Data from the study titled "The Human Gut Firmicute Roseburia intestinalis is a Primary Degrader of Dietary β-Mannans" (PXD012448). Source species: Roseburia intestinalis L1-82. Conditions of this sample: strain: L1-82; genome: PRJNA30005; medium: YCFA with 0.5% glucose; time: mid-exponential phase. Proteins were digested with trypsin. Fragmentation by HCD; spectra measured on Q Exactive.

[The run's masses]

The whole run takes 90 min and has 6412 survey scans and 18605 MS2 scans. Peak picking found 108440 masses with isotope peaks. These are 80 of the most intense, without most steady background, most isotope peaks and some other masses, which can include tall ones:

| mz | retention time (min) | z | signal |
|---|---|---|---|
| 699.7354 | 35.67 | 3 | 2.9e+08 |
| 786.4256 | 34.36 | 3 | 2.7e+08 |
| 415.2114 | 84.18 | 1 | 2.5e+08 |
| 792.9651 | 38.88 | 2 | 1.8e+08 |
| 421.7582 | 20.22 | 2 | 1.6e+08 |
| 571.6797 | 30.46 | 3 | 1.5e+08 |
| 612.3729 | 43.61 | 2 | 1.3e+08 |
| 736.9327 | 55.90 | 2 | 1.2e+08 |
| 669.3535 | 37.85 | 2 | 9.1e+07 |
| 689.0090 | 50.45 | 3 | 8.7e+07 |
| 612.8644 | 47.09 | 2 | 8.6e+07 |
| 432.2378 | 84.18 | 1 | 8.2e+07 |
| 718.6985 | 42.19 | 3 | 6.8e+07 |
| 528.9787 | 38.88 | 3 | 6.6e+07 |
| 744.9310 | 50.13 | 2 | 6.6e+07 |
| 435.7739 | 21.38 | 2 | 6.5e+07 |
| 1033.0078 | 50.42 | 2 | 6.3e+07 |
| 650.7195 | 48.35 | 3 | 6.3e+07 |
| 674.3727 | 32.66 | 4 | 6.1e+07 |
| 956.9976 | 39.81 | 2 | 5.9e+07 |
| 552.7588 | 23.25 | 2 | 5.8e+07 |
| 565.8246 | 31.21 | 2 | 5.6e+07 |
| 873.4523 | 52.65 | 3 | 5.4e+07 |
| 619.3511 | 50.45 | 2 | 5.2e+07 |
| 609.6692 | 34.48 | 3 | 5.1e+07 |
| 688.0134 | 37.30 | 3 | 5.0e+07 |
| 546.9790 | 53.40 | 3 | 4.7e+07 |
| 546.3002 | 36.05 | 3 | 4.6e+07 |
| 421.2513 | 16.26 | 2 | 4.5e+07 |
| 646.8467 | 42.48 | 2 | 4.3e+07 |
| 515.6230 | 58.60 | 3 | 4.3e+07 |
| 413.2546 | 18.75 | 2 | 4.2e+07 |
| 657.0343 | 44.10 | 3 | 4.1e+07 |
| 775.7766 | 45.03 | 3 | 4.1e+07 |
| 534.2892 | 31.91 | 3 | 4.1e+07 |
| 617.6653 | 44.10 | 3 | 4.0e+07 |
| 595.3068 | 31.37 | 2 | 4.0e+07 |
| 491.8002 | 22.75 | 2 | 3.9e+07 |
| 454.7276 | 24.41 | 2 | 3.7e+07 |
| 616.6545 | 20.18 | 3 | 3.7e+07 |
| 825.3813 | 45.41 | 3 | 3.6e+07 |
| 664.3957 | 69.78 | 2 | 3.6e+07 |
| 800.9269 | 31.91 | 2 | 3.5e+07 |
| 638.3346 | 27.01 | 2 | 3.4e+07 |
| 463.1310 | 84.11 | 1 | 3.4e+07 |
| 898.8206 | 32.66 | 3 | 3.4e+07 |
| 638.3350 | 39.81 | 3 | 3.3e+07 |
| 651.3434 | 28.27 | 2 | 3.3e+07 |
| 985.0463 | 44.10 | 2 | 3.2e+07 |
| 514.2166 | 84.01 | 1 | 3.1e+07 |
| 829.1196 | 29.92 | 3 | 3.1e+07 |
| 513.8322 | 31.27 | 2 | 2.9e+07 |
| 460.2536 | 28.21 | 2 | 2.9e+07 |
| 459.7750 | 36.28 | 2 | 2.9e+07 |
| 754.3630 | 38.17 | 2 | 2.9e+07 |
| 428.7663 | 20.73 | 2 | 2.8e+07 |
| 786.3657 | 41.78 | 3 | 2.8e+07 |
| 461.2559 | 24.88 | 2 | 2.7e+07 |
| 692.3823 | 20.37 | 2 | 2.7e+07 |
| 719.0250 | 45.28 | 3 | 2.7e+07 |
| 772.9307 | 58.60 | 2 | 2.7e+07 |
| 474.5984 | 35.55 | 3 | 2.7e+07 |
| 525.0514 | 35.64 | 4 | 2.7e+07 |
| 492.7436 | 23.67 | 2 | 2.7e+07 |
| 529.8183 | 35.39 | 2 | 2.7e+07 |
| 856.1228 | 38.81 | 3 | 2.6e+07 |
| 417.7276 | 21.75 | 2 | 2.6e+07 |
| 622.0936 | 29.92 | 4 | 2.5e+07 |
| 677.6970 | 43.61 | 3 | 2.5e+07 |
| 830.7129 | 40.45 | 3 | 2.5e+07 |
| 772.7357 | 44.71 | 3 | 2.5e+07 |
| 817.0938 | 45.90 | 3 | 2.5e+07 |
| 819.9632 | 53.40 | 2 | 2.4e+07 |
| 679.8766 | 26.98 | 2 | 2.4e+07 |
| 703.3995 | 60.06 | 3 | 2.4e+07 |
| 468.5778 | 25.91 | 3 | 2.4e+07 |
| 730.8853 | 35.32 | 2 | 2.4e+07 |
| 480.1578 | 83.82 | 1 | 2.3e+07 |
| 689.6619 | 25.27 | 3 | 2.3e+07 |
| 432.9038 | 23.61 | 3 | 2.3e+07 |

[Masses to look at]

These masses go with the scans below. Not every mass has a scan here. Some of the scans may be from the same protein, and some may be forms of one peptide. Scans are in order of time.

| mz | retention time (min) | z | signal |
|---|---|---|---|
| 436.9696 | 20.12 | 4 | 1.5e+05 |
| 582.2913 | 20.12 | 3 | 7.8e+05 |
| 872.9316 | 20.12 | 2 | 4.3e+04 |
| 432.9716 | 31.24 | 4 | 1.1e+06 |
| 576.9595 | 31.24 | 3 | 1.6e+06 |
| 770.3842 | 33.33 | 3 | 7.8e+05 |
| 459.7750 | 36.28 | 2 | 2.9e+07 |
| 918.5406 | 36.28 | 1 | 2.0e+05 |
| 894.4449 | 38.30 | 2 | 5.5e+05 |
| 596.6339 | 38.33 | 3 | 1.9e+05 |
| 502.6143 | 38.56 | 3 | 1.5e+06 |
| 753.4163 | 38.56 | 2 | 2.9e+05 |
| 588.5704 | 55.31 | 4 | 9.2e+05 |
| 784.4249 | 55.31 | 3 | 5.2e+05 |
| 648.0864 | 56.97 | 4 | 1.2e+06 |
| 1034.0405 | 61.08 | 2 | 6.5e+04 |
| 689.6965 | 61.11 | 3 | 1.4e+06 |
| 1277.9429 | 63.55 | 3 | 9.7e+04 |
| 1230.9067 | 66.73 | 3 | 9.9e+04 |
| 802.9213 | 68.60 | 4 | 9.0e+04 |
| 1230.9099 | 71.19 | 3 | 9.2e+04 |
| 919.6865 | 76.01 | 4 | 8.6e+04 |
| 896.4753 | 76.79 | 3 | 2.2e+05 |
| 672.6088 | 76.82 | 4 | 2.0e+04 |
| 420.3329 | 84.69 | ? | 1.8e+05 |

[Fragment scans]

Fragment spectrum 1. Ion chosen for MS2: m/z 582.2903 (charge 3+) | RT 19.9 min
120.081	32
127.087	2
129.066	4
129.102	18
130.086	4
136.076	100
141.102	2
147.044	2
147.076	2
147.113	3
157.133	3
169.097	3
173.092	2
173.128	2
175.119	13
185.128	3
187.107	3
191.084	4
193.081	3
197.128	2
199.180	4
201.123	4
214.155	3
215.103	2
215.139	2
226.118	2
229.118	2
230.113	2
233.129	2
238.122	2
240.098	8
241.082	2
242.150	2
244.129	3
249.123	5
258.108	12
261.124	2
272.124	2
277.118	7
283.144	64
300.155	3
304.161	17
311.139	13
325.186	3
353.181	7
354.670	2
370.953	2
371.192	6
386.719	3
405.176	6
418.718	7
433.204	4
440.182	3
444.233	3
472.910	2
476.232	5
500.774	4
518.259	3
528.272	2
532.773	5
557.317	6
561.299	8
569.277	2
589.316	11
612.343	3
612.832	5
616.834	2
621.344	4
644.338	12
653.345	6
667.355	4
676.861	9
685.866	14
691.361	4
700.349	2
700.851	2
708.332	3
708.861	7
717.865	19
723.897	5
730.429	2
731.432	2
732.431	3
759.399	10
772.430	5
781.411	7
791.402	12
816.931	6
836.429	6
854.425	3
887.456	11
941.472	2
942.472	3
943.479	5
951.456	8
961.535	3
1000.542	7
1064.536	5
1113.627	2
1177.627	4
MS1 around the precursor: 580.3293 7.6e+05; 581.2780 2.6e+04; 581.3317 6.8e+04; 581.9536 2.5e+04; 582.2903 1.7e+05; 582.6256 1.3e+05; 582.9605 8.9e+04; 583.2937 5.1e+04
What it could be:
1. YFEQLIDKM[Oxidation]KEER (secure)
Fragment ions:
175.12,y1+
304.16,y2+
433.20,y3+
561.30,y4+
708.33,y5+
354.67,y5++
836.43,y6+
418.72,y6++
951.46,y7+
476.23,y7++
1064.54,y8+
532.77,y8++
1177.63,y9+
589.32,y9++
653.35,y10++
717.87,y11++
791.40,y12++
311.14,b2+
440.18,b3+
772.43,y6-CH4SO+
386.72,y6-CH4SO++
887.46,y7-CH4SO+
444.23,y7-CH4SO++
1000.54,y8-CH4SO+
500.77,y8-CH4SO++
1113.63,y9-CH4SO+
557.32,y9-CH4SO++
621.34,y10-CH4SO++
644.34,y10-H2O++
685.87,y11-CH4SO++
708.86,y11-H2O++
759.40,y12-CH4SO++
283.14,a2+
201.12,int ID-CO
214.16,int QL-CO
229.12,int ID
230.11,int EQ-CO
240.10,int EQ-H2O
242.15,int QL
244.13,int DK
249.12,int FE-CO
258.11,int EQ
277.12,int FE
353.18,int EQL-H2O
371.19,int EQL
405.18,int FEQ
518.26,int FEQL
120.08,immonium F
136.08,immonium Y

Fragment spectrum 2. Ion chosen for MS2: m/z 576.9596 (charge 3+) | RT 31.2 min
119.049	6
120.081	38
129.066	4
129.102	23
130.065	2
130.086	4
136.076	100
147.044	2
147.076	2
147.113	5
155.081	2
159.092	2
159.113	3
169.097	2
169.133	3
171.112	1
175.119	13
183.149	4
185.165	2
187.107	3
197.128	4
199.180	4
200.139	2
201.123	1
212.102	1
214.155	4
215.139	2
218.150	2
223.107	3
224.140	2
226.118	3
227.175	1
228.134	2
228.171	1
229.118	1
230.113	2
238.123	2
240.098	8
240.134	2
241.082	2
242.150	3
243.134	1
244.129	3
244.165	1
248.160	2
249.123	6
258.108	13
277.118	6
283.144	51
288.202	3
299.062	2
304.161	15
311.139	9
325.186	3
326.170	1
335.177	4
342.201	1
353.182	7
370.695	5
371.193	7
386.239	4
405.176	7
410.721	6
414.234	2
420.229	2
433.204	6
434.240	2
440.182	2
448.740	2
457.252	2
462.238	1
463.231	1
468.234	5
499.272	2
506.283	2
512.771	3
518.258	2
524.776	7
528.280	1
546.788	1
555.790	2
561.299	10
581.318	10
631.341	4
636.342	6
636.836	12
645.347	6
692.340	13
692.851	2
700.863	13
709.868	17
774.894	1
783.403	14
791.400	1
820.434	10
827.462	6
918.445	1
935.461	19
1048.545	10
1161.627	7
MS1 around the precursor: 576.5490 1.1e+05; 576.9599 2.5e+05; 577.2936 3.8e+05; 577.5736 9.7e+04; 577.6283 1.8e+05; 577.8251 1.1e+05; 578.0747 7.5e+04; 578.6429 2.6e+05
Relative to scan 1, the neutral mass is about 15.99 Da lighter. Shared peaks include that scan's b2+, b3+, y1+, y2+, y3+ and y4+. Moved by the same mass, divided by the ion's charge: scan 1's y5+ to 692.34, y6+ to 820.43, y6++ to 410.72, y7+ to 935.46, y7++ to 468.23.
What it could be:
1. YFEQLIDKMKEER (secure)
Fragment ions:
175.12,y1+
304.16,y2+
433.20,y3+
561.30,y4+
692.34,y5+
820.43,y6+
410.72,y6++
935.46,y7+
468.23,y7++
1048.55,y8+
524.78,y8++
1161.63,y9+
581.32,y9++
645.35,y10++
709.87,y11++
783.40,y12++
311.14,b2+
440.18,b3+
636.34,y10-H2O++
636.84,y10-NH3++
700.86,y11-H2O++
774.89,y12-NH3++
283.14,a2+
199.18,int LI-CO
201.12,int ID-CO
214.16,int QL-CO
227.18,int LI
229.12,int ID
230.11,int EQ-CO
240.10,int EQ-H2O
242.15,int QL
244.13,int DK
249.12,int FE-CO
258.11,int EQ
277.12,int FE
342.20,int LID
353.18,int EQL-H2O
371.19,int EQL
405.18,int FEQ
518.26,int FEQL
120.08,immonium F
136.08,immonium Y

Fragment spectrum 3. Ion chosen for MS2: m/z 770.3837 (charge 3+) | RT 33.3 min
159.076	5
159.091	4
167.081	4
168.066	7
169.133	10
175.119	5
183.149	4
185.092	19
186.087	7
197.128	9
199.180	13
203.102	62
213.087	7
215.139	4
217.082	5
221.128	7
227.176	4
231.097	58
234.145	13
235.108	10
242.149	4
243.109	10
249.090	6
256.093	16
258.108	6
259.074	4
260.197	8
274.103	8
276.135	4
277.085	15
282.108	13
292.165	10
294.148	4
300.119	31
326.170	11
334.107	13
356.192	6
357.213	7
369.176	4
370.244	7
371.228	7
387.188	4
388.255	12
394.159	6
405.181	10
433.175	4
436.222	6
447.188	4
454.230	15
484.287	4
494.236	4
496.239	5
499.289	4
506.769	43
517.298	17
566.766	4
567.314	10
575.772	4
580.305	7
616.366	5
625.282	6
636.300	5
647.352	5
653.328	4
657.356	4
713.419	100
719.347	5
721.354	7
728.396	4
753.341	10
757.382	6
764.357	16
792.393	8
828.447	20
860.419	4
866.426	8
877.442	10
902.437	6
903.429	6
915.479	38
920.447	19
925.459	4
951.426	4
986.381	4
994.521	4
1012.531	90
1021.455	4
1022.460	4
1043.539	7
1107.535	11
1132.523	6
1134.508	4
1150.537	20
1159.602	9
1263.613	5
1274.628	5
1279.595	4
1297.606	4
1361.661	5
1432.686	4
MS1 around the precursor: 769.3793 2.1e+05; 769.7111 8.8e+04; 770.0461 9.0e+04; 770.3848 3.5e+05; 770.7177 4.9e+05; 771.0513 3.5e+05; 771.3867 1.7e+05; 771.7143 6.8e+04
What it could be:
1. TEYKNQLGTDFPSDPVEQLK (secure)
Fragment ions:
260.20,y2+
388.26,y3+
517.30,y4+
616.37,y5+
713.42,y6+
357.21,y6++
828.45,y7+
915.48,y8+
1012.53,y9+
506.77,y9++
1159.60,y10+
580.31,y10++
1274.63,y11+
1432.69,y13+
231.10,b2+
394.16,b3+
636.30,b5+
764.36,b6+
877.44,b7+
1150.54,b10+
575.77,b10++
1297.61,b11+
370.24,y3-H2O+
371.23,y3-NH3+
499.29,y4-H2O+
994.52,y9-H2O+
213.09,b2-H2O+
860.42,b7-NH3+
1132.52,b10-H2O+
566.77,b10-H2O++
1279.60,b11-H2O+
203.10,a2+
159.08,int GT
167.08,int PS-H2O
169.13,int PV-CO
185.09,int PS
197.13,int PV
217.08,int TD
242.15,int QL
243.11,int NQ
256.09,int GTD-H2O
258.11,int EQ
274.10,int GTD
282.11,int PSD-H2O
292.17,int YK
300.12,int PSD
326.17,int PVE
356.19,int NQL
387.19,int LGTD
447.19,int DFPS
454.23,int PVEQ
484.29,int KNQL
496.24,int PSDPV
567.31,int PVEQL
625.28,int PSDPVE

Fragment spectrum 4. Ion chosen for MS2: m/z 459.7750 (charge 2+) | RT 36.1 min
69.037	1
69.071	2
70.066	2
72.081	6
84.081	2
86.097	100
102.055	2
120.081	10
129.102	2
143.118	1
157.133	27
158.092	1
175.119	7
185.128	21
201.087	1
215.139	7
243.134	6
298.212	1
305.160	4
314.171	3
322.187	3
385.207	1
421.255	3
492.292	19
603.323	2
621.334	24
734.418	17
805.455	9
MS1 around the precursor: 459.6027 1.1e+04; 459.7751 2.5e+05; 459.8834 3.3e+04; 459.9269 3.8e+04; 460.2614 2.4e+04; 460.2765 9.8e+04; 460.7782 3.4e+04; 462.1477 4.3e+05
What it could be:
1. LAIEAVFR (secure)
Fragment ions:
175.12,y1+
322.19,y2+
421.26,y3+
492.29,y4+
621.33,y5+
734.42,y6+
805.46,y7+
185.13,b2+
298.21,b3+
158.09,y1-NH3+
305.16,y2-NH3+
603.32,y5-H2O+
157.13,a2+
201.09,int EA
215.14,int IE-CO
243.13,int IE
314.17,int AIE
385.21,int AIEA
72.08,immonium V
86.10,immonium L/I
102.06,immonium E
120.08,immonium F

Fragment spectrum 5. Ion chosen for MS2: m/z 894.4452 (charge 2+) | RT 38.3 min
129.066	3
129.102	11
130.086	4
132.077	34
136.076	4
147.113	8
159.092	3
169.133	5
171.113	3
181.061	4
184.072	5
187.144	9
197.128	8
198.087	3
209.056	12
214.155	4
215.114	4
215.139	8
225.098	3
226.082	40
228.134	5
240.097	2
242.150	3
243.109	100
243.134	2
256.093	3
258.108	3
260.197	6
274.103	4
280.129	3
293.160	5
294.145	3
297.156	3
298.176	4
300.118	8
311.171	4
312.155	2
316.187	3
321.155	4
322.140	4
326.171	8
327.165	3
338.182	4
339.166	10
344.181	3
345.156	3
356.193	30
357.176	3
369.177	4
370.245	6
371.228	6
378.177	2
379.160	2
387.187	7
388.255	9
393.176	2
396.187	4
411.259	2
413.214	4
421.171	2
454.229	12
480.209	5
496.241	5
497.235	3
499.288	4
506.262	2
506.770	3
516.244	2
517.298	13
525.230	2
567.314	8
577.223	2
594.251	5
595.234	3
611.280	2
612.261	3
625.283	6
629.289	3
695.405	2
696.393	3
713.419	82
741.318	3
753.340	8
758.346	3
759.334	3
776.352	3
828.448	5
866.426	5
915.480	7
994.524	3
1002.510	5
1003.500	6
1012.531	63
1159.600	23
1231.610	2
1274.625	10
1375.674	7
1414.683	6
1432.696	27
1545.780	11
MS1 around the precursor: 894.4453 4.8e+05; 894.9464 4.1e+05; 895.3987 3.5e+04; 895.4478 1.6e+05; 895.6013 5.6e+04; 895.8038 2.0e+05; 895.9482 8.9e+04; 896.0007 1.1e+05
Compared with scan 3, this peptide measures about 521.25 Da lighter. Shared peaks include that scan's y6+, y7+, y8+, y9+, y9++, y10+, y11+ and y13+. Shifted by that mass: that scan's b6+ to 243.11 (b2+ here), b7+ to 356.19 (b3+ here), b10+ to 629.29 (b6+ here), b11+ to 776.35 (b7+ here).
What it could be:
1. NQLGTDFPSDPVEQLK (secure)
Fragment ions:
147.11,y1+
260.20,y2+
388.26,y3+
517.30,y4+
713.42,y6+
828.45,y7+
915.48,y8+
1012.53,y9+
506.77,y9++
1159.60,y10+
1274.63,y11+
1375.67,y12+
1432.70,y13+
1545.78,y14+
243.11,b2+
356.19,b3+
413.21,b4+
629.29,b6+
776.35,b7+
129.10,y1-H2O+
130.09,y1-NH3+
370.25,y3-H2O+
371.23,y3-NH3+
499.29,y4-H2O+
695.41,y6-H2O+
696.39,y6-NH3+
994.52,y9-H2O+
1414.68,y13-H2O+
225.10,b2-H2O+
226.08,b2-NH3+
338.18,b3-H2O+
339.17,b3-NH3+
396.19,b4-NH3+
497.24,b5-NH3+
611.28,b6-H2O+
612.26,b6-NH3+
758.35,b7-H2O+
759.33,b7-NH3+
215.11,a2+
169.13,int PV-CO
171.11,int LG
197.13,int PV
214.16,int QL-CO
240.10,int EQ-H2O
242.15,int QL
256.09,int GTD-H2O
258.11,int EQ
274.10,int GTD
300.12,int PSD
312.16,int DPV
326.17,int PVE
357.18,int VEQ
387.19,int LGTD
421.17,int GTDF
454.23,int PVEQ
496.24,int PSDPV
567.31,int PVEQL
625.28,int PSDPVE

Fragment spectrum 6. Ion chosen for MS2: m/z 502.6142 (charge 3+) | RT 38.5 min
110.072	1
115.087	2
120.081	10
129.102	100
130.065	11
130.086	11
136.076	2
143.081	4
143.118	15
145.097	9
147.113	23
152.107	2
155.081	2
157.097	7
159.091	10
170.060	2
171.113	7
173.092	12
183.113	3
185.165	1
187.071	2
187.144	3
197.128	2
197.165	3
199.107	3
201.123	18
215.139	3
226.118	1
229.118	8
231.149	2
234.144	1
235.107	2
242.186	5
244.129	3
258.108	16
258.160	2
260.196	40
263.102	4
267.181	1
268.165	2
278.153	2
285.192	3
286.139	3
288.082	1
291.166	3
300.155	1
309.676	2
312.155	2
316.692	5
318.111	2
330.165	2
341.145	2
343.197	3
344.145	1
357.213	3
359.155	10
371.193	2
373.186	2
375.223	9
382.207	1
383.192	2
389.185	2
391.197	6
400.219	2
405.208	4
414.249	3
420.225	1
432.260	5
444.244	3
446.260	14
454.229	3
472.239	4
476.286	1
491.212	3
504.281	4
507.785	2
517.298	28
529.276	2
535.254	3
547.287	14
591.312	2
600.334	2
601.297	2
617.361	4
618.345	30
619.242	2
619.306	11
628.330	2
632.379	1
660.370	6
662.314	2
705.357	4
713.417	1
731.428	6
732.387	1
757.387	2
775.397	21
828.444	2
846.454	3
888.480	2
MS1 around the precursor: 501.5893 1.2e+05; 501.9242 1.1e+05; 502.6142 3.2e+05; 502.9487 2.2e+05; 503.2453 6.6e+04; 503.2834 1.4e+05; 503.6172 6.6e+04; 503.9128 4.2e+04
What it could be:
1. GVKFDIDLTAADLK (secure)
Fragment ions:
147.11,y1+
260.20,y2+
375.22,y3+
446.26,y4+
517.30,y5+
618.35,y6+
309.68,y6++
731.43,y7+
846.45,y8+
157.10,b2+
285.19,b3+
432.26,b4+
547.29,b5+
660.37,b6+
775.40,b7+
888.48,b8+
130.09,y1-NH3+
242.19,y2-H2O+
357.21,y3-H2O+
600.33,y6-H2O+
713.42,y7-H2O+
828.44,y8-H2O+
267.18,b3-H2O+
268.17,b3-NH3+
414.25,b4-H2O+
529.28,b5-H2O+
757.39,b7-H2O+
129.10,a2+
632.38,a6+
115.09,int AA-CO
143.08,int AA
145.10,int TA-CO
155.08,int TA-H2O
173.09,int TA
187.07,int AD
187.14,int LT-CO
197.13,int LT-H2O
201.12,int DI-CO
215.14,int LT
226.12,int TAA-H2O
229.12,int DI
235.11,int FD-CO
244.13,int TAA
258.11,int AAD
263.10,int FD
300.16,int ADL
312.16,int DLT-H2O
330.17,int DLT
344.15,int DID
359.16,int TAAD
371.19,int AADL
391.20,int KFD
491.21,int FDID
504.28,int KFDI
120.08,immonium F
Another precursor seems to contribute: MEGVSDIAGIDAAMK, charge 3, m/z 503.24; its peaks: y2+ 278.15, b3+ 318.11, y4+ 420.23, y5+ 535.25, b6+ 619.24, y7+ 705.36

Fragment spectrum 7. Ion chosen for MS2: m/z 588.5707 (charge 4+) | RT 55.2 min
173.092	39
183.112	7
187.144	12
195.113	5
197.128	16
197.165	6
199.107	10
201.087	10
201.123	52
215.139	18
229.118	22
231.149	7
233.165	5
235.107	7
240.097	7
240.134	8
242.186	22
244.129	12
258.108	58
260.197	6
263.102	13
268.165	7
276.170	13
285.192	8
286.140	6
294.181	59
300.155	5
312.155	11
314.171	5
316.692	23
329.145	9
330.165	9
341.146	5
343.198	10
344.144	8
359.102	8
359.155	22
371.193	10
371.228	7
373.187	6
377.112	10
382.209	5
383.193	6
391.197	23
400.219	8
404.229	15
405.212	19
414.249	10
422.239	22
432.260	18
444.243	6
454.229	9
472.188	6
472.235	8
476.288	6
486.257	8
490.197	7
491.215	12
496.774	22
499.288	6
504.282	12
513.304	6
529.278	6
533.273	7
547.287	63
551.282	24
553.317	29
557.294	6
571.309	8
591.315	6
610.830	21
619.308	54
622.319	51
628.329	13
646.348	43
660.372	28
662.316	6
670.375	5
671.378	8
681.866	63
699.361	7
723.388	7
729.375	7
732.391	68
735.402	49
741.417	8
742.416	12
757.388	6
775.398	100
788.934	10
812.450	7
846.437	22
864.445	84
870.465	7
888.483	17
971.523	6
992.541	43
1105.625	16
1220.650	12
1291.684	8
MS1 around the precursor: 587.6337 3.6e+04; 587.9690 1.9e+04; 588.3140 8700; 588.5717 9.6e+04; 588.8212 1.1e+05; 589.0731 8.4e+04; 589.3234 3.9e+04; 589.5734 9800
Relative to scan 6, this peptide measures about 845.43 Da heavier. Recurring here: scan 6's b3+, b4+, b5+, b6+, b7+ and b8+. Moved by the same mass, divided by the ion's charge: scan 6's y1+ to 992.54 (y8+ here), y2+ to 1105.63 (y9+ here), y3+ to 1220.65 (y10+ here), y4+ to 1291.68 (y11+ here), y6++ to 732.39 (y13++ here).
What it could be:
1. GVKFDIDLTAADLKELAEQFK (secure)
Fragment ions:
294.18,y2+
422.24,y3+
551.28,y4+
622.32,y5+
735.40,y6+
864.45,y7+
992.54,y8+
496.77,y8++
1105.63,y9+
553.32,y9++
1220.65,y10+
610.83,y10++
1291.68,y11+
646.35,y11++
681.87,y12++
732.39,y13++
788.93,y14++
285.19,b3+
432.26,b4+
547.29,b5+
660.37,b6+
775.40,b7+
888.48,b8+
276.17,y2-H2O+
404.23,y3-H2O+
405.21,y3-NH3+
533.27,y4-H2O+
723.39,y13-H2O++
268.17,b3-NH3+
414.25,b4-H2O+
529.28,b5-H2O+
757.39,b7-H2O+
870.47,b8-H2O+
971.52,b9-H2O+
557.29,b11-H2O++
173.09,int TA
187.14,int LT-CO
197.13,int LT-H2O
201.09,int AE
201.12,int DI-CO
215.14,int LT
229.12,int DI
235.11,int FD-CO
240.10,int EQ-H2O
242.19,int LK
244.13,int TAA
258.11,int EQ
263.10,int FD
300.16,int ADL
312.16,int DLT-H2O
314.17,int ELA
329.15,int AEQ
330.17,int DLT
344.14,int DID
359.16,int TAAD
371.19,int AADL
371.23,int LKE
391.20,int KFD
486.26,int DLKE
491.22,int FDID
504.28,int KFDI
Another precursor seems to contribute: C[Carbamidomethyl]DTLIIGGGMAYTFLK, charge 3, m/z 587.30; its peaks: y2+ 260.20, b3+ 377.11, b4+ 490.20, y5+ 671.38, y6+ 742.42

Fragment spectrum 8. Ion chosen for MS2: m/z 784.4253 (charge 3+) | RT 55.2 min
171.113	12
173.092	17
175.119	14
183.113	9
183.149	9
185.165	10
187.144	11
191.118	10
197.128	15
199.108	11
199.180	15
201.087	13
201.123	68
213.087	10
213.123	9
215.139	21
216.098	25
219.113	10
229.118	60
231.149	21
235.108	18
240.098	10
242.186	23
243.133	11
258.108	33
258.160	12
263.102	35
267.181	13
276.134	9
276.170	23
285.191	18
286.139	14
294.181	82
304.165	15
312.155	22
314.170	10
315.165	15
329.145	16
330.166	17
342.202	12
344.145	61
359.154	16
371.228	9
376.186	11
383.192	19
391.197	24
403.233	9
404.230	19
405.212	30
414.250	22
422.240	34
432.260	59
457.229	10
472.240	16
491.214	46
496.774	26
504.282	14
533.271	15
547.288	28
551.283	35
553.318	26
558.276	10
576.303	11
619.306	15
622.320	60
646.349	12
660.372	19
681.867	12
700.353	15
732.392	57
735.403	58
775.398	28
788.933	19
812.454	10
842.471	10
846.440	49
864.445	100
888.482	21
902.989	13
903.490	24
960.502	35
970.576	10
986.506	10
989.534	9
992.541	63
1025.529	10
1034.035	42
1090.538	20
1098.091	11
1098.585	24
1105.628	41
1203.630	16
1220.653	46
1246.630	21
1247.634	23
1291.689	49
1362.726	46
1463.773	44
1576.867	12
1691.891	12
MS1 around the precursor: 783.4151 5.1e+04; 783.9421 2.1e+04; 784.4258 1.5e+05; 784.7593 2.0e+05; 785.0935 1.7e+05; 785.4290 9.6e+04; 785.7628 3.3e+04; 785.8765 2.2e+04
The same neutral mass as scan 7, at another charge and at about the same time. Shared peaks include scan 7's y9+, y9++, y10+, y11+, y11++, y12++, y13++ and y14++.
What it could be:
1. GVKFDIDLTAADLKELAEQFK (secure)
Fragment ions:
294.18,y2+
422.24,y3+
551.28,y4+
622.32,y5+
735.40,y6+
864.45,y7+
992.54,y8+
496.77,y8++
1105.63,y9+
553.32,y9++
1220.65,y10+
1291.69,y11+
646.35,y11++
1362.73,y12+
681.87,y12++
1463.77,y13+
732.39,y13++
1576.87,y14+
788.93,y14++
1691.89,y15+
846.44,y15++
902.99,y16++
960.50,y17++
1034.04,y18++
1098.09,y19++
285.19,b3+
432.26,b4+
547.29,b5+
660.37,b6+
775.40,b7+
888.48,b8+
989.53,b9+
1246.63,b12+
276.17,y2-H2O+
404.23,y3-H2O+
405.21,y3-NH3+
533.27,y4-H2O+
1203.63,y10-NH3+
1025.53,y18-NH3++
267.18,b3-H2O+
414.25,b4-H2O+
173.09,int TA
187.14,int LT-CO
197.13,int LT-H2O
201.09,int AE
201.12,int DI-CO
215.14,int LT
229.12,int DI
235.11,int FD-CO
240.10,int EQ-H2O
242.19,int LK
243.13,int EL
258.11,int EQ
263.10,int FD
276.13,int QF
312.16,int DLT-H2O
314.17,int ELA
329.15,int AEQ
330.17,int DLT
342.20,int IDL
344.15,int DID
359.15,int TAAD
371.23,int LKE
376.19,int FDI
391.20,int KFD
457.23,int DIDL
491.21,int FDID
504.28,int KFDI
903.49,y16++ M+1
1098.59,y19++ M+1
1247.63,b12+ M+1

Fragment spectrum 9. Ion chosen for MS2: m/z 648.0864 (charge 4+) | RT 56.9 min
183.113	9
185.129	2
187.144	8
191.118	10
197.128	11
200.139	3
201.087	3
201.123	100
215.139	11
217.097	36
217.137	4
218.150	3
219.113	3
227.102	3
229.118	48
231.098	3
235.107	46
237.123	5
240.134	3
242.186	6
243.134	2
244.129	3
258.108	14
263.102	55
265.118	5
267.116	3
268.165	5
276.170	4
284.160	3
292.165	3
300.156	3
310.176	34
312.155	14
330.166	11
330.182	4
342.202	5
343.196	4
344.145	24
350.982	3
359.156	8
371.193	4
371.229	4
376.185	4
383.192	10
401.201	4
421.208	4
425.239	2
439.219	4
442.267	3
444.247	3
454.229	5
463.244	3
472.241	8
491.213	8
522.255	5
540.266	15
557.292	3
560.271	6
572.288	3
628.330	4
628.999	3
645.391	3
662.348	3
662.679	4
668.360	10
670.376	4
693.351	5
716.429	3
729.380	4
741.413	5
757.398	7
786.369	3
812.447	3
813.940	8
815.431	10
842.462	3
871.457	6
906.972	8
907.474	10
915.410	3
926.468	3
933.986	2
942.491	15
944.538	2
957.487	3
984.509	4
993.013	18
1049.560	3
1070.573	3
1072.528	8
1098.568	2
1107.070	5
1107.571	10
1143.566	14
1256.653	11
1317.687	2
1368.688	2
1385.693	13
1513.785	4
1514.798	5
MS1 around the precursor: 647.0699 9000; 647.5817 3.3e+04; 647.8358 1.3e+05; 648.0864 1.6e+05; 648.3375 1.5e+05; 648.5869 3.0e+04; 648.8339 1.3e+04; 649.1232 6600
What it could be:
1. FDIDLTAADLKELAEQFKTEYK via the M+1 peak (secure)
Fragment ions:
310.18,y2+
439.22,y3+
540.27,y4+
668.36,y5+
815.43,y6+
1072.53,y8+
1143.57,y9+
572.29,y9++
1256.65,y10+
1385.69,y11+
693.35,y11++
1513.79,y12+
757.40,y12++
813.94,y13++
871.46,y14++
906.97,y15++
942.49,y16++
993.01,y17++
662.35,y17+++
1049.56,y18++
1107.07,y19++
263.10,b2+
376.19,b3+
491.21,b4+
292.17,y2-H2O+
421.21,y3-H2O+
522.26,y4-H2O+
926.47,y7-NH3+
463.24,y7-H2O++
933.99,y16-NH3++
984.51,y17-NH3++
235.11,a2+
185.13,int LA
187.14,int LT-CO
197.13,int LT-H2O
201.09,int AE
201.12,int DI-CO
215.14,int LT
229.12,int DI
231.10,int TE
242.19,int LK
243.13,int EL
244.13,int TAA
258.11,int EQ
276.17,int FK
300.16,int ADL
312.16,int DLT-H2O
330.17,int DLT
342.20,int IDL
344.15,int DID
359.16,int TAAD
371.19,int AADL
371.23,int LKE
401.20,int DLTA
442.27,int KELA
662.68,y17+++ M+1
907.47,y15++ M+1
1107.57,y19++ M+1
1514.80,y12+ M+1

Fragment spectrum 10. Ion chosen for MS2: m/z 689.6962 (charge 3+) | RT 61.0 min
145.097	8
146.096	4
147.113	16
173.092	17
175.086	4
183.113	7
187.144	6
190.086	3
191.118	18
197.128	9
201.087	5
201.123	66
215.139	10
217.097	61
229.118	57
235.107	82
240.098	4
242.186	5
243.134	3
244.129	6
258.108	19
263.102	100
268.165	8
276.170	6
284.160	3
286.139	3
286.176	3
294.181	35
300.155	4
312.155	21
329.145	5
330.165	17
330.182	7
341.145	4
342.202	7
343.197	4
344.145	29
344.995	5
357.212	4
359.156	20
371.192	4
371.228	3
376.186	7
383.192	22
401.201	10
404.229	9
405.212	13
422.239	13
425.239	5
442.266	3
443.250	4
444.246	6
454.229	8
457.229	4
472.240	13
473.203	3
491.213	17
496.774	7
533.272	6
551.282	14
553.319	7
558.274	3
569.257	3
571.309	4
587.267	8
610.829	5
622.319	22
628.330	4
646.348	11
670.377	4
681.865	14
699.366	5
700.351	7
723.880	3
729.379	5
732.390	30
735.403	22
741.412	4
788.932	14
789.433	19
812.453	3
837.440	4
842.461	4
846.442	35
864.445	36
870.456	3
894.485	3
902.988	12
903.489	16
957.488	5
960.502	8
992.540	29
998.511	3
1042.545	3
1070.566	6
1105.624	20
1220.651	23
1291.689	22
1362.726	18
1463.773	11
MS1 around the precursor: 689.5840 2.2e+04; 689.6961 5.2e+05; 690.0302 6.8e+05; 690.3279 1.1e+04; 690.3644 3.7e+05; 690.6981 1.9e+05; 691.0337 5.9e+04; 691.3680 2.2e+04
Compared with scan 7, this peptide measures about 284.19 Da lighter. The peaks in common include that scan's y9++, y10+, y10++, y11+, y11++, y12++, y13++ and y14++. Shifted by that mass: scan 7's b5+ to 263.10 (b2+ here), b6+ to 376.19 (b3+ here), b7+ to 491.21 (b4+ here).
What it could be:
1. FDIDLTAADLKELAEQFK (secure)
Fragment ions:
147.11,y1+
294.18,y2+
422.24,y3+
551.28,y4+
622.32,y5+
735.40,y6+
864.45,y7+
992.54,y8+
496.77,y8++
1105.62,y9+
553.32,y9++
1220.65,y10+
610.83,y10++
1291.69,y11+
646.35,y11++
1362.73,y12+
681.87,y12++
1463.77,y13+
732.39,y13++
788.93,y14++
846.44,y15++
902.99,y16++
960.50,y17++
263.10,b2+
376.19,b3+
491.21,b4+
276.17,y2-H2O+
404.23,y3-H2O+
405.21,y3-NH3+
533.27,y4-H2O+
723.88,y13-NH3++
837.44,y15-H2O++
473.20,b4-H2O+
235.11,a2+
145.10,int TA-CO
173.09,int TA
187.14,int LT-CO
197.13,int LT-H2O
201.09,int AE
201.12,int DI-CO
215.14,int LT
229.12,int DI
240.10,int EQ-H2O
242.19,int LK
243.13,int EL
244.13,int TAA
258.11,int EQ
268.17,int LTA-H2O
286.18,int LTA
300.16,int ADL
312.16,int DLT-H2O
329.15,int AEQ
330.17,int DLT
342.20,int IDL
344.15,int DID
357.21,int DLK
359.16,int TAAD
371.19,int AADL
371.23,int LKE
401.20,int DLTA
442.27,int KELA
443.25,int IDLT
457.23,int DIDL
789.43,y14++ M+1
903.49,y16++ M+1

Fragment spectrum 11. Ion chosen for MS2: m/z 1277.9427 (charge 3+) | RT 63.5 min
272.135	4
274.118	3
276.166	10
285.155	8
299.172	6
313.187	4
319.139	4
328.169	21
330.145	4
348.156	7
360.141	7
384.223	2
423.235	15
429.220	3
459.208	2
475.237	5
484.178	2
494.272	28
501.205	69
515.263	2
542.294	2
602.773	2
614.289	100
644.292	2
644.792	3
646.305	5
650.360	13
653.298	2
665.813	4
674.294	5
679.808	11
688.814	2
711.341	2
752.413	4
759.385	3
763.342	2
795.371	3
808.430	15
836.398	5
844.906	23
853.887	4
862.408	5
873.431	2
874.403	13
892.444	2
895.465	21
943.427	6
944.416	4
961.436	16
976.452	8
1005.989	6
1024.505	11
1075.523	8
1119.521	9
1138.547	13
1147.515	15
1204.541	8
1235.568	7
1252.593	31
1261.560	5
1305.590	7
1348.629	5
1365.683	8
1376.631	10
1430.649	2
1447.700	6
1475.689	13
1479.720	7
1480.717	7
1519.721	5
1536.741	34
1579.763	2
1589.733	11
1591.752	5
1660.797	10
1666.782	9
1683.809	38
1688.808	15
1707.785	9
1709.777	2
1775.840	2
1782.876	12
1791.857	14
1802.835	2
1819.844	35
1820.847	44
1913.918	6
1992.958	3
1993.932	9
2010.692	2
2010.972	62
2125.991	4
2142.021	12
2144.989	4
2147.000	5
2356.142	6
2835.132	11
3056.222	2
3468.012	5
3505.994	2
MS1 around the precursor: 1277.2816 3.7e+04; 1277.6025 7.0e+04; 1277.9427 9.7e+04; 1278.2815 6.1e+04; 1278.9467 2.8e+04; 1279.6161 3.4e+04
What it could be:
1. RDNDIPYSWGTAVNVMPMVFGNLNNESGTGVAFTR via the M+2 peak (secure)
Fragment ions:
276.17,y2+
423.24,y3+
494.27,y4+
650.36,y6+
808.43,y8+
895.47,y9+
1024.51,y10+
1138.55,y11+
1252.59,y12+
1365.68,y13+
1479.72,y14+
1536.74,y15+
1683.81,y16+
1782.88,y17+
1913.92,y18+
2010.97,y19+
1005.99,y19++
2142.02,y20+
272.14,b2+
501.21,b4+
614.29,b5+
711.34,b6+
874.40,b7+
961.44,b8+
1147.52,b9+
1204.54,b10+
602.77,b10++
1305.59,b11+
653.30,b11++
1376.63,b12+
688.81,b12++
1475.69,b13+
1589.73,b14+
795.37,b14++
1688.81,b15+
844.91,b15++
1819.84,b16+
2147.00,b19+
1235.57,y12-NH3+
1519.72,y15-NH3+
1666.78,y16-NH3+
1992.96,y19-H2O+
1993.93,y19-NH3+
484.18,b4-NH3+
943.43,b8-H2O+
944.42,b8-NH3+
644.29,b11-H2O++
679.81,b12-H2O++
836.40,b15-NH3++
1119.52,a9+
1348.63,a12+
1447.70,a13+
1791.86,a16+
274.12,int SW
285.16,int AVN
313.19,int VNV
319.14,int FGN
328.17,int VMP
330.15,int PYS-H2O
348.16,int PYS
360.14,int MPM
384.22,int AVNV
459.21,int VMPM
475.24,int PMVF
646.31,int PMVFGN
644.79,b11-H2O++ M+1
1480.72,y14+ M+1
1820.85,b16+ M+1

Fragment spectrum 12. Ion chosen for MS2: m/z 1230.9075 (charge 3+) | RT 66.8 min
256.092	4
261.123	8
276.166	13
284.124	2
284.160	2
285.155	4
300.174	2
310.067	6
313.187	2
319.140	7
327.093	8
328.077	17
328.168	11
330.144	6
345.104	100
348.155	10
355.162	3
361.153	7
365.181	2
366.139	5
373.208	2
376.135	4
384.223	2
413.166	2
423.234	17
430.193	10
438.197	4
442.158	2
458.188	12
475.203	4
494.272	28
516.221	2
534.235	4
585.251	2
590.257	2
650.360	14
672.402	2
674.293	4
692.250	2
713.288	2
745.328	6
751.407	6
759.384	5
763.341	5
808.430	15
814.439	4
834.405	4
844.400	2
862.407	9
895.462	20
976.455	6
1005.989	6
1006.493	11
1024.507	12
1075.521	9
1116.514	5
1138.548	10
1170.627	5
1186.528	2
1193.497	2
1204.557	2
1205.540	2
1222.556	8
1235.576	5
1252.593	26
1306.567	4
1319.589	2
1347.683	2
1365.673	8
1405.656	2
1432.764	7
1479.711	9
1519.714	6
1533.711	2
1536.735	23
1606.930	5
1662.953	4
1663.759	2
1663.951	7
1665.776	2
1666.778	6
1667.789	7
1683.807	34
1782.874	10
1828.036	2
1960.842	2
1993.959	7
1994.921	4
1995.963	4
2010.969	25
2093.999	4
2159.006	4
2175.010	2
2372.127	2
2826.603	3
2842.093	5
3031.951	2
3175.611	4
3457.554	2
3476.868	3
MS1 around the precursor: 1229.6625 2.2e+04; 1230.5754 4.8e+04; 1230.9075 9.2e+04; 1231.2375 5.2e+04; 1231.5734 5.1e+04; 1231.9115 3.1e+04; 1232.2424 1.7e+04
What it could be:
1. DNDIPYSWGTAVNVM[Oxidation]PMVFGNLNNESGTGVAFTR via the M+1 peak (uncertain)
2. DNDIPYSWGTAVN[Deamidated]VM[Oxidation]PMVFGNLNNESGTGVAFTR (uncertain)
Fragment ions, taking the likeliest candidate:
276.17,y2+
423.23,y3+
494.27,y4+
650.36,y6+
751.41,y7+
808.43,y8+
895.46,y9+
1024.51,y10+
1138.55,y11+
1252.59,y12+
1365.67,y13+
1479.71,y14+
1536.74,y15+
1683.81,y16+
1782.87,y17+
2010.97,y19+
1005.99,y19++
345.10,b3+
458.19,b4+
1319.59,b12+
1006.49,y10-H2O+
1519.71,y15-NH3+
1666.78,y16-NH3+
2094.00,y20-CH4SO+
327.09,b3-H2O+
328.08,b3-NH3+
430.19,a4+
261.12,int PY
285.16,int AVN
313.19,int VNV
319.14,int FGN
328.17,int PMV
330.14,int PYS-H2O
348.16,int PYS
361.15,int NVM[Oxidation]
376.14,int M[Oxidation]PM
384.22,int AVNV
475.20,int VM[Oxidation]PM
534.24,int PYSW
1667.79,y16-NH3+ M+1

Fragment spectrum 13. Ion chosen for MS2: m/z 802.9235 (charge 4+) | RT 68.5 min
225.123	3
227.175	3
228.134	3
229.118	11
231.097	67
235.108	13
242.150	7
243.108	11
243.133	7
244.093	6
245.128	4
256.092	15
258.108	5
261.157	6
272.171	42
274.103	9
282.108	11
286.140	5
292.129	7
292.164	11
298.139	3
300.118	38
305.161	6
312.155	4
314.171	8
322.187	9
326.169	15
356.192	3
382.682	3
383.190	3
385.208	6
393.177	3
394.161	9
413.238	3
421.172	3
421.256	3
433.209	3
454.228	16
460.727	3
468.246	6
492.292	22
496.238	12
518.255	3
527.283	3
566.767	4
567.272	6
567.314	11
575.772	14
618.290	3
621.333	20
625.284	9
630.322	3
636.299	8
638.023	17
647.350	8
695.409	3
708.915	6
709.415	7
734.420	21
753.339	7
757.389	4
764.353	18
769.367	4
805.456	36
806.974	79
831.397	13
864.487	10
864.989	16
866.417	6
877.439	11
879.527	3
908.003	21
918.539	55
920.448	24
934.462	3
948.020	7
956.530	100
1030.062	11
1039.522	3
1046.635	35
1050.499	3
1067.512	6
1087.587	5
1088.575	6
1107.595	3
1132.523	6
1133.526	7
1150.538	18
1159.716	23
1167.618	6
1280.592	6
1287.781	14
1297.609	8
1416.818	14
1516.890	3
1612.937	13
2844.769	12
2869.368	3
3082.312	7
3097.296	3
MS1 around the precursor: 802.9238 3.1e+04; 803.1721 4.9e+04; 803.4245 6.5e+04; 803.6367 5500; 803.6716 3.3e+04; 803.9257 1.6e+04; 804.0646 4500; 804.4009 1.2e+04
Relative to scan 3, the neutral mass is about 899.54 Da heavier. The peaks in common include that scan's b2+, b3+, b5+, b6+, b7+, b10+, b10++ and b11+. Moved by the same mass, divided by the ion's charge: scan 3's y2+ to 1159.72 (y10+ here), y3+ to 1287.78 (y11+ here), y4+ to 1416.82 (y12+ here), y6+ to 1612.94 (y14+ here), y6++ to 806.97 (y14++ here).
What it could be:
1. TEYKNQLGTDFPSDPVEQLKLAIEAVFR (secure)
Fragment ions:
322.19,y2+
421.26,y3+
492.29,y4+
621.33,y5+
734.42,y6+
805.46,y7+
918.54,y8+
1046.64,y9+
1159.72,y10+
1287.78,y11+
1416.82,y12+
708.92,y12++
1612.94,y14+
806.97,y14++
864.49,y15++
908.00,y16++
956.53,y17++
638.02,y17+++
1030.06,y18++
1087.59,y19++
231.10,b2+
394.16,b3+
636.30,b5+
764.35,b6+
382.68,b6++
877.44,b7+
934.46,b8+
518.26,b9++
1150.54,b10+
575.77,b10++
1297.61,b11+
305.16,y2-NH3+
948.02,y17-NH3++
618.29,b5-H2O+
1132.52,b10-H2O+
566.77,b10-H2O++
225.12,int IE-H2O
229.12,int VE
242.15,int QL
243.11,int NQ
243.13,int IE
245.13,int FP
256.09,int GTD-H2O
258.11,int EQ
274.10,int GTD
282.11,int PSD-H2O
292.16,int YK
300.12,int PSD
312.16,int DPV
314.17,int AIE
326.17,int PVE
356.19,int NQL
385.21,int AIEA
413.24,int IEAV
421.17,int GTDF
454.23,int PVEQ
496.24,int PSDPV
567.31,int PVEQL
625.28,int PSDPVE
695.41,int PVEQLK
709.42,y12++ M+1
864.99,y15++ M+1
1133.53,b10-H2O+ M+1

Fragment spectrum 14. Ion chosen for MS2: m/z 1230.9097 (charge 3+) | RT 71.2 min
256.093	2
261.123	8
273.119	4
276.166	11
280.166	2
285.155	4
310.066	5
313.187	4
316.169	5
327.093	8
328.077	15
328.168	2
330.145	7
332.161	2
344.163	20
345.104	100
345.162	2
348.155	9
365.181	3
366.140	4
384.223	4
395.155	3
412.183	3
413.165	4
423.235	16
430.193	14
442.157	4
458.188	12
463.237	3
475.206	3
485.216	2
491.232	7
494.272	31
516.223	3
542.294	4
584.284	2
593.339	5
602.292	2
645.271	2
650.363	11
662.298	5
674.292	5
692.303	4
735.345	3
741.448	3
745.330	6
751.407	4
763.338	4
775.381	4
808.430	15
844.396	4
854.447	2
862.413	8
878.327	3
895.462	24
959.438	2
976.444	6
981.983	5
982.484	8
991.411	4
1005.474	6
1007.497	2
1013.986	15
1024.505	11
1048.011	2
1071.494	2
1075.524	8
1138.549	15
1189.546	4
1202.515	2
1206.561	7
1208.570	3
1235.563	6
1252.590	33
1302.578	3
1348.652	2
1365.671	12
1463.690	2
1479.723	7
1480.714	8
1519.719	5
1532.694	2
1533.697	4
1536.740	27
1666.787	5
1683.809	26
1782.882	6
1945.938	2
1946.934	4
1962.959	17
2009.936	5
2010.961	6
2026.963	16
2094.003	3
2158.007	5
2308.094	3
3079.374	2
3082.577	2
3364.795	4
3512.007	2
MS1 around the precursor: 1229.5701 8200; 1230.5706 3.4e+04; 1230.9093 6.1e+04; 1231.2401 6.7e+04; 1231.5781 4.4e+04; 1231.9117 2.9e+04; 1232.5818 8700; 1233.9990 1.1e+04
What it could be:
1. DNDIPYSWGTAVNVMPM[Oxidation]VFGNLNNESGTGVAFTR via the M+1 peak (probable)
Fragment ions:
276.17,y2+
423.24,y3+
494.27,y4+
593.34,y5+
650.36,y6+
751.41,y7+
808.43,y8+
895.46,y9+
1024.51,y10+
1138.55,y11+
1252.59,y12+
1365.67,y13+
1479.72,y14+
1536.74,y15+
1683.81,y16+
1782.88,y17+
2026.96,y19+
1013.99,y19++
2158.01,y20+
345.10,b3+
458.19,b4+
991.41,b8+
1532.69,b14+
1235.56,y12-NH3+
1348.65,y13-NH3+
1519.72,y15-NH3+
1666.79,y16-NH3+
1962.96,y19-CH4SO+
2009.94,y19-NH3+
981.98,y19-CH4SO++
1005.47,y19-NH3++
2094.00,y20-CH4SO+
327.09,b3-H2O+
328.08,b3-NH3+
1202.52,b11-H2O+
3079.37,b29-H2O+
430.19,a4+
261.12,int PY
285.16,int AVN
313.19,int VNV
328.17,int VMP
330.15,int PYS-H2O
344.16,int PM[Oxidation]V
345.16,int NVM
348.16,int PYS
384.22,int AVNV
475.21,int VMPM[Oxidation]
491.23,int PM[Oxidation]VF
662.30,int PM[Oxidation]VFGN
692.30,int PYSWGT
982.48,y19-CH4SO++ M+1
1480.71,y14+ M+1
1533.70,b14+ M+1

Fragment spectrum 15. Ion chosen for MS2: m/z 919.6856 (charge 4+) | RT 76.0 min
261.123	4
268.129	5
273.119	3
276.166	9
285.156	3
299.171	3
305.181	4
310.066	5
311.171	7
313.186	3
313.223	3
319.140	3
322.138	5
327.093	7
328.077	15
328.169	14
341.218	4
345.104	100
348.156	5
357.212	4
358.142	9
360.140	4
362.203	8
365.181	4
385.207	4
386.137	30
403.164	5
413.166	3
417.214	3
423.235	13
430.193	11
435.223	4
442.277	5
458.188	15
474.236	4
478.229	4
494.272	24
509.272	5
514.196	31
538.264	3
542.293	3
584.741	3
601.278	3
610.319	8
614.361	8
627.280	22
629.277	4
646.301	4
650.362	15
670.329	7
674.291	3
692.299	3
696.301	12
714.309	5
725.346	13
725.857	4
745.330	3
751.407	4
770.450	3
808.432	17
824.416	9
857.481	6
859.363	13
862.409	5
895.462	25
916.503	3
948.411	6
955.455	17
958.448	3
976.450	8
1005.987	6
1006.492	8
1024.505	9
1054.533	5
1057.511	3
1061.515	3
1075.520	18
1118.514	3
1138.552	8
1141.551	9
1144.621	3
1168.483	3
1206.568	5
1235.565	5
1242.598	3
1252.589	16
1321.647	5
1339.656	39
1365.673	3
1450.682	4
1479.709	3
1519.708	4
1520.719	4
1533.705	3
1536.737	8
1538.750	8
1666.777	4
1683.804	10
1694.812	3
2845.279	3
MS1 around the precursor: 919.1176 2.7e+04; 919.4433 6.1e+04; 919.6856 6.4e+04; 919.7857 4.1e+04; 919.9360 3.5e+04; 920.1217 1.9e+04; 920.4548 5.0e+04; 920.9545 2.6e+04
What it could be:
1. DNDIPYSWGTAVNVMPMVFGNLNNESGTGVAFTR via the M+2 peak (favoured)
2. DNDIPYSWGTAVN[Deamidated]VMPMVFGNLNNESGTGVAFTR via the M+1 peak (outside chance)
Fragment ions, taking the likeliest candidate:
276.17,y2+
423.24,y3+
494.27,y4+
650.36,y6+
751.41,y7+
808.43,y8+
895.46,y9+
1024.51,y10+
1138.55,y11+
1252.59,y12+
1365.67,y13+
1479.71,y14+
1536.74,y15+
1683.80,y16+
1005.99,y19++
345.10,b3+
458.19,b4+
1006.49,y10-H2O+
1235.57,y12-NH3+
1519.71,y15-NH3+
1666.78,y16-NH3+
327.09,b3-H2O+
328.08,b3-NH3+
430.19,a4+
285.16,int AVN
313.19,int VNV
319.14,int FGN
328.17,int VMP
348.16,int PYS
360.14,int MPM
646.30,int PMVFGN
692.30,int PYSWGT
1520.72,y15-NH3+ M+1

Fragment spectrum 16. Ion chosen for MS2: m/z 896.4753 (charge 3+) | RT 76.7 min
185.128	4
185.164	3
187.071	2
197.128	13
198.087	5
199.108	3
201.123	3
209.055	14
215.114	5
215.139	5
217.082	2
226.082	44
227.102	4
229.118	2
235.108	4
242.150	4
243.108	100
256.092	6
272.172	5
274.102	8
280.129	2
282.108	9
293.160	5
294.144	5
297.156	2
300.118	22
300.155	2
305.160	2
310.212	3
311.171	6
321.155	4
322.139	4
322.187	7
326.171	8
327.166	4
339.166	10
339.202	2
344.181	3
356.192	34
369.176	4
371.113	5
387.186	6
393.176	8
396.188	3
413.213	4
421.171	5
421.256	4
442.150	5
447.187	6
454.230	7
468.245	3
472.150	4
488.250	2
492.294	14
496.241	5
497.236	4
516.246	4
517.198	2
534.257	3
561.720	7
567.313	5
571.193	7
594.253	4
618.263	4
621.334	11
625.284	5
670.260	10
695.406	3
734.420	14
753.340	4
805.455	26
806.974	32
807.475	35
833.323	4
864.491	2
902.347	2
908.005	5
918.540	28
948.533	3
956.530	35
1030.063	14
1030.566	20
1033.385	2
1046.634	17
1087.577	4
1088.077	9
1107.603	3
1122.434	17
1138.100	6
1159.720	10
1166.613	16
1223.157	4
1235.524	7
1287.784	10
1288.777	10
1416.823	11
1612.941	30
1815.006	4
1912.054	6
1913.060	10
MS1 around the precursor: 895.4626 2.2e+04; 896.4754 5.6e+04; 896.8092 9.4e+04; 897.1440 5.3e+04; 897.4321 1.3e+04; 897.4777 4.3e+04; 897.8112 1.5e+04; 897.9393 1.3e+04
Relative to scan 13, the neutral mass is about 521.26 Da lighter. Shared peaks include scan 13's y12+, y14+, y14++, y15++, y16++, y17++, y18++ and y19++.
What it could be:
1. NQLGTDFPSDPVEQLKLAIEAVFR (secure)
Fragment ions:
322.19,y2+
421.26,y3+
492.29,y4+
621.33,y5+
311.17,y5++
734.42,y6+
805.46,y7+
918.54,y8+
1046.63,y9+
1159.72,y10+
1287.78,y11+
1416.82,y12+
1612.94,y14+
806.97,y14++
864.49,y15++
1815.01,y16+
908.01,y16++
1912.05,y17+
956.53,y17++
1030.06,y18++
1087.58,y19++
1138.10,y20++
1166.61,y21++
1223.16,y22++
243.11,b2+
356.19,b3+
413.21,b4+
305.16,y2-NH3+
226.08,b2-NH3+
339.17,b3-NH3+
396.19,b4-NH3+
497.24,b5-NH3+
215.11,a2+
185.13,int LA
197.13,int PV
201.12,int VE-CO
217.08,int TD
229.12,int VE
242.15,int QL
256.09,int GTD-H2O
274.10,int GTD
282.11,int PSD-H2O
300.12,int PSD
300.16,int EAV
326.17,int PVE
387.19,int LGTD
421.17,int GTDF
447.19,int DFPS
454.23,int PVEQ
496.24,int PSDPV
567.31,int PVEQL
625.28,int PSDPVE
695.41,int PVEQLK
807.48,y14++ M+1
1030.57,y18++ M+1
1088.08,y19++ M+1
1288.78,y11+ M+1
1913.06,y17+ M+1

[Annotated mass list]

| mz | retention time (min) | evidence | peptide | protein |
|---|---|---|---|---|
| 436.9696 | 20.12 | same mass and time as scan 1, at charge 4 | YFEQLIDKM[Oxidation]KEER | ppdK |
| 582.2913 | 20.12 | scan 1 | YFEQLIDKM[Oxidation]KEER | ppdK |
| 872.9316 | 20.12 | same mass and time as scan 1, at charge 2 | YFEQLIDKM[Oxidation]KEER | ppdK |
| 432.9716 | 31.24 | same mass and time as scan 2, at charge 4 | YFEQLIDKMKEER | ppdK |
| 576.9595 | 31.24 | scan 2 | YFEQLIDKMKEER | ppdK |
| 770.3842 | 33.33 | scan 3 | TEYKNQLGTDFPSDPVEQLK | ppdK |
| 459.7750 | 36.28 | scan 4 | LAIEAVFR | ppdK |
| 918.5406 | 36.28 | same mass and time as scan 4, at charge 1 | LAIEAVFR | ppdK |
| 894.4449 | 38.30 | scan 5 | NQLGTDFPSDPVEQLK | ppdK |
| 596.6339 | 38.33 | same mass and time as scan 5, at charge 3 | NQLGTDFPSDPVEQLK | ppdK |
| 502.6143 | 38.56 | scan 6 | GVKFDIDLTAADLK | ppdK |
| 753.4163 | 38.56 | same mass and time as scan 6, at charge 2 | GVKFDIDLTAADLK | ppdK |
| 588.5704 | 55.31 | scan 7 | GVKFDIDLTAADLKELAEQFK | ppdK |
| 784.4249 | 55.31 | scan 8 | GVKFDIDLTAADLKELAEQFK | ppdK |
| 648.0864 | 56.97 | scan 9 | FDIDLTAADLKELAEQFKTEYK via the M+1 peak | ppdK |
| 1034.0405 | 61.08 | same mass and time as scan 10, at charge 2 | FDIDLTAADLKELAEQFK | ppdK |
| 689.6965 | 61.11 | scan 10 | FDIDLTAADLKELAEQFK | ppdK |
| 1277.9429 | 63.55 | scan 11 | RDNDIPYSWGTAVNVMPMVFGNLNNESGTGVAFTR via the M+2 peak | ppdK |
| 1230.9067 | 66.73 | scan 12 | DNDIPYSWGTAVNVM[Oxidation]PMVFGNLNNESGTGVAFTR via the M+1 peak (uncertain) | ppdK |
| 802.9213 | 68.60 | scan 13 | TEYKNQLGTDFPSDPVEQLKLAIEAVFR | ppdK |
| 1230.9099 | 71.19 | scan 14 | DNDIPYSWGTAVNVMPM[Oxidation]VFGNLNNESGTGVAFTR via the M+1 peak | ppdK |
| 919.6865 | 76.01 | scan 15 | DNDIPYSWGTAVNVMPMVFGNLNNESGTGVAFTR via the M+2 peak (uncertain) | ppdK |
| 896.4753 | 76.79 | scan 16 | NQLGTDFPSDPVEQLKLAIEAVFR | ppdK |
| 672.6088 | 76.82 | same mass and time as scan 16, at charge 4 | NQLGTDFPSDPVEQLKLAIEAVFR | ppdK |
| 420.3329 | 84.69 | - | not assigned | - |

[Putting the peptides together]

- Scans 1, 2, 3, 4, 5, 6, 7, 8, 9, 10, 11, 12, 13, 14, 15 and 16: 12 peptides of Pyruvate, phosphate dikinase (ppdK, A0AAQ2UFV3). These scans cover residues 155-216 and 228-262 of its 880 residues.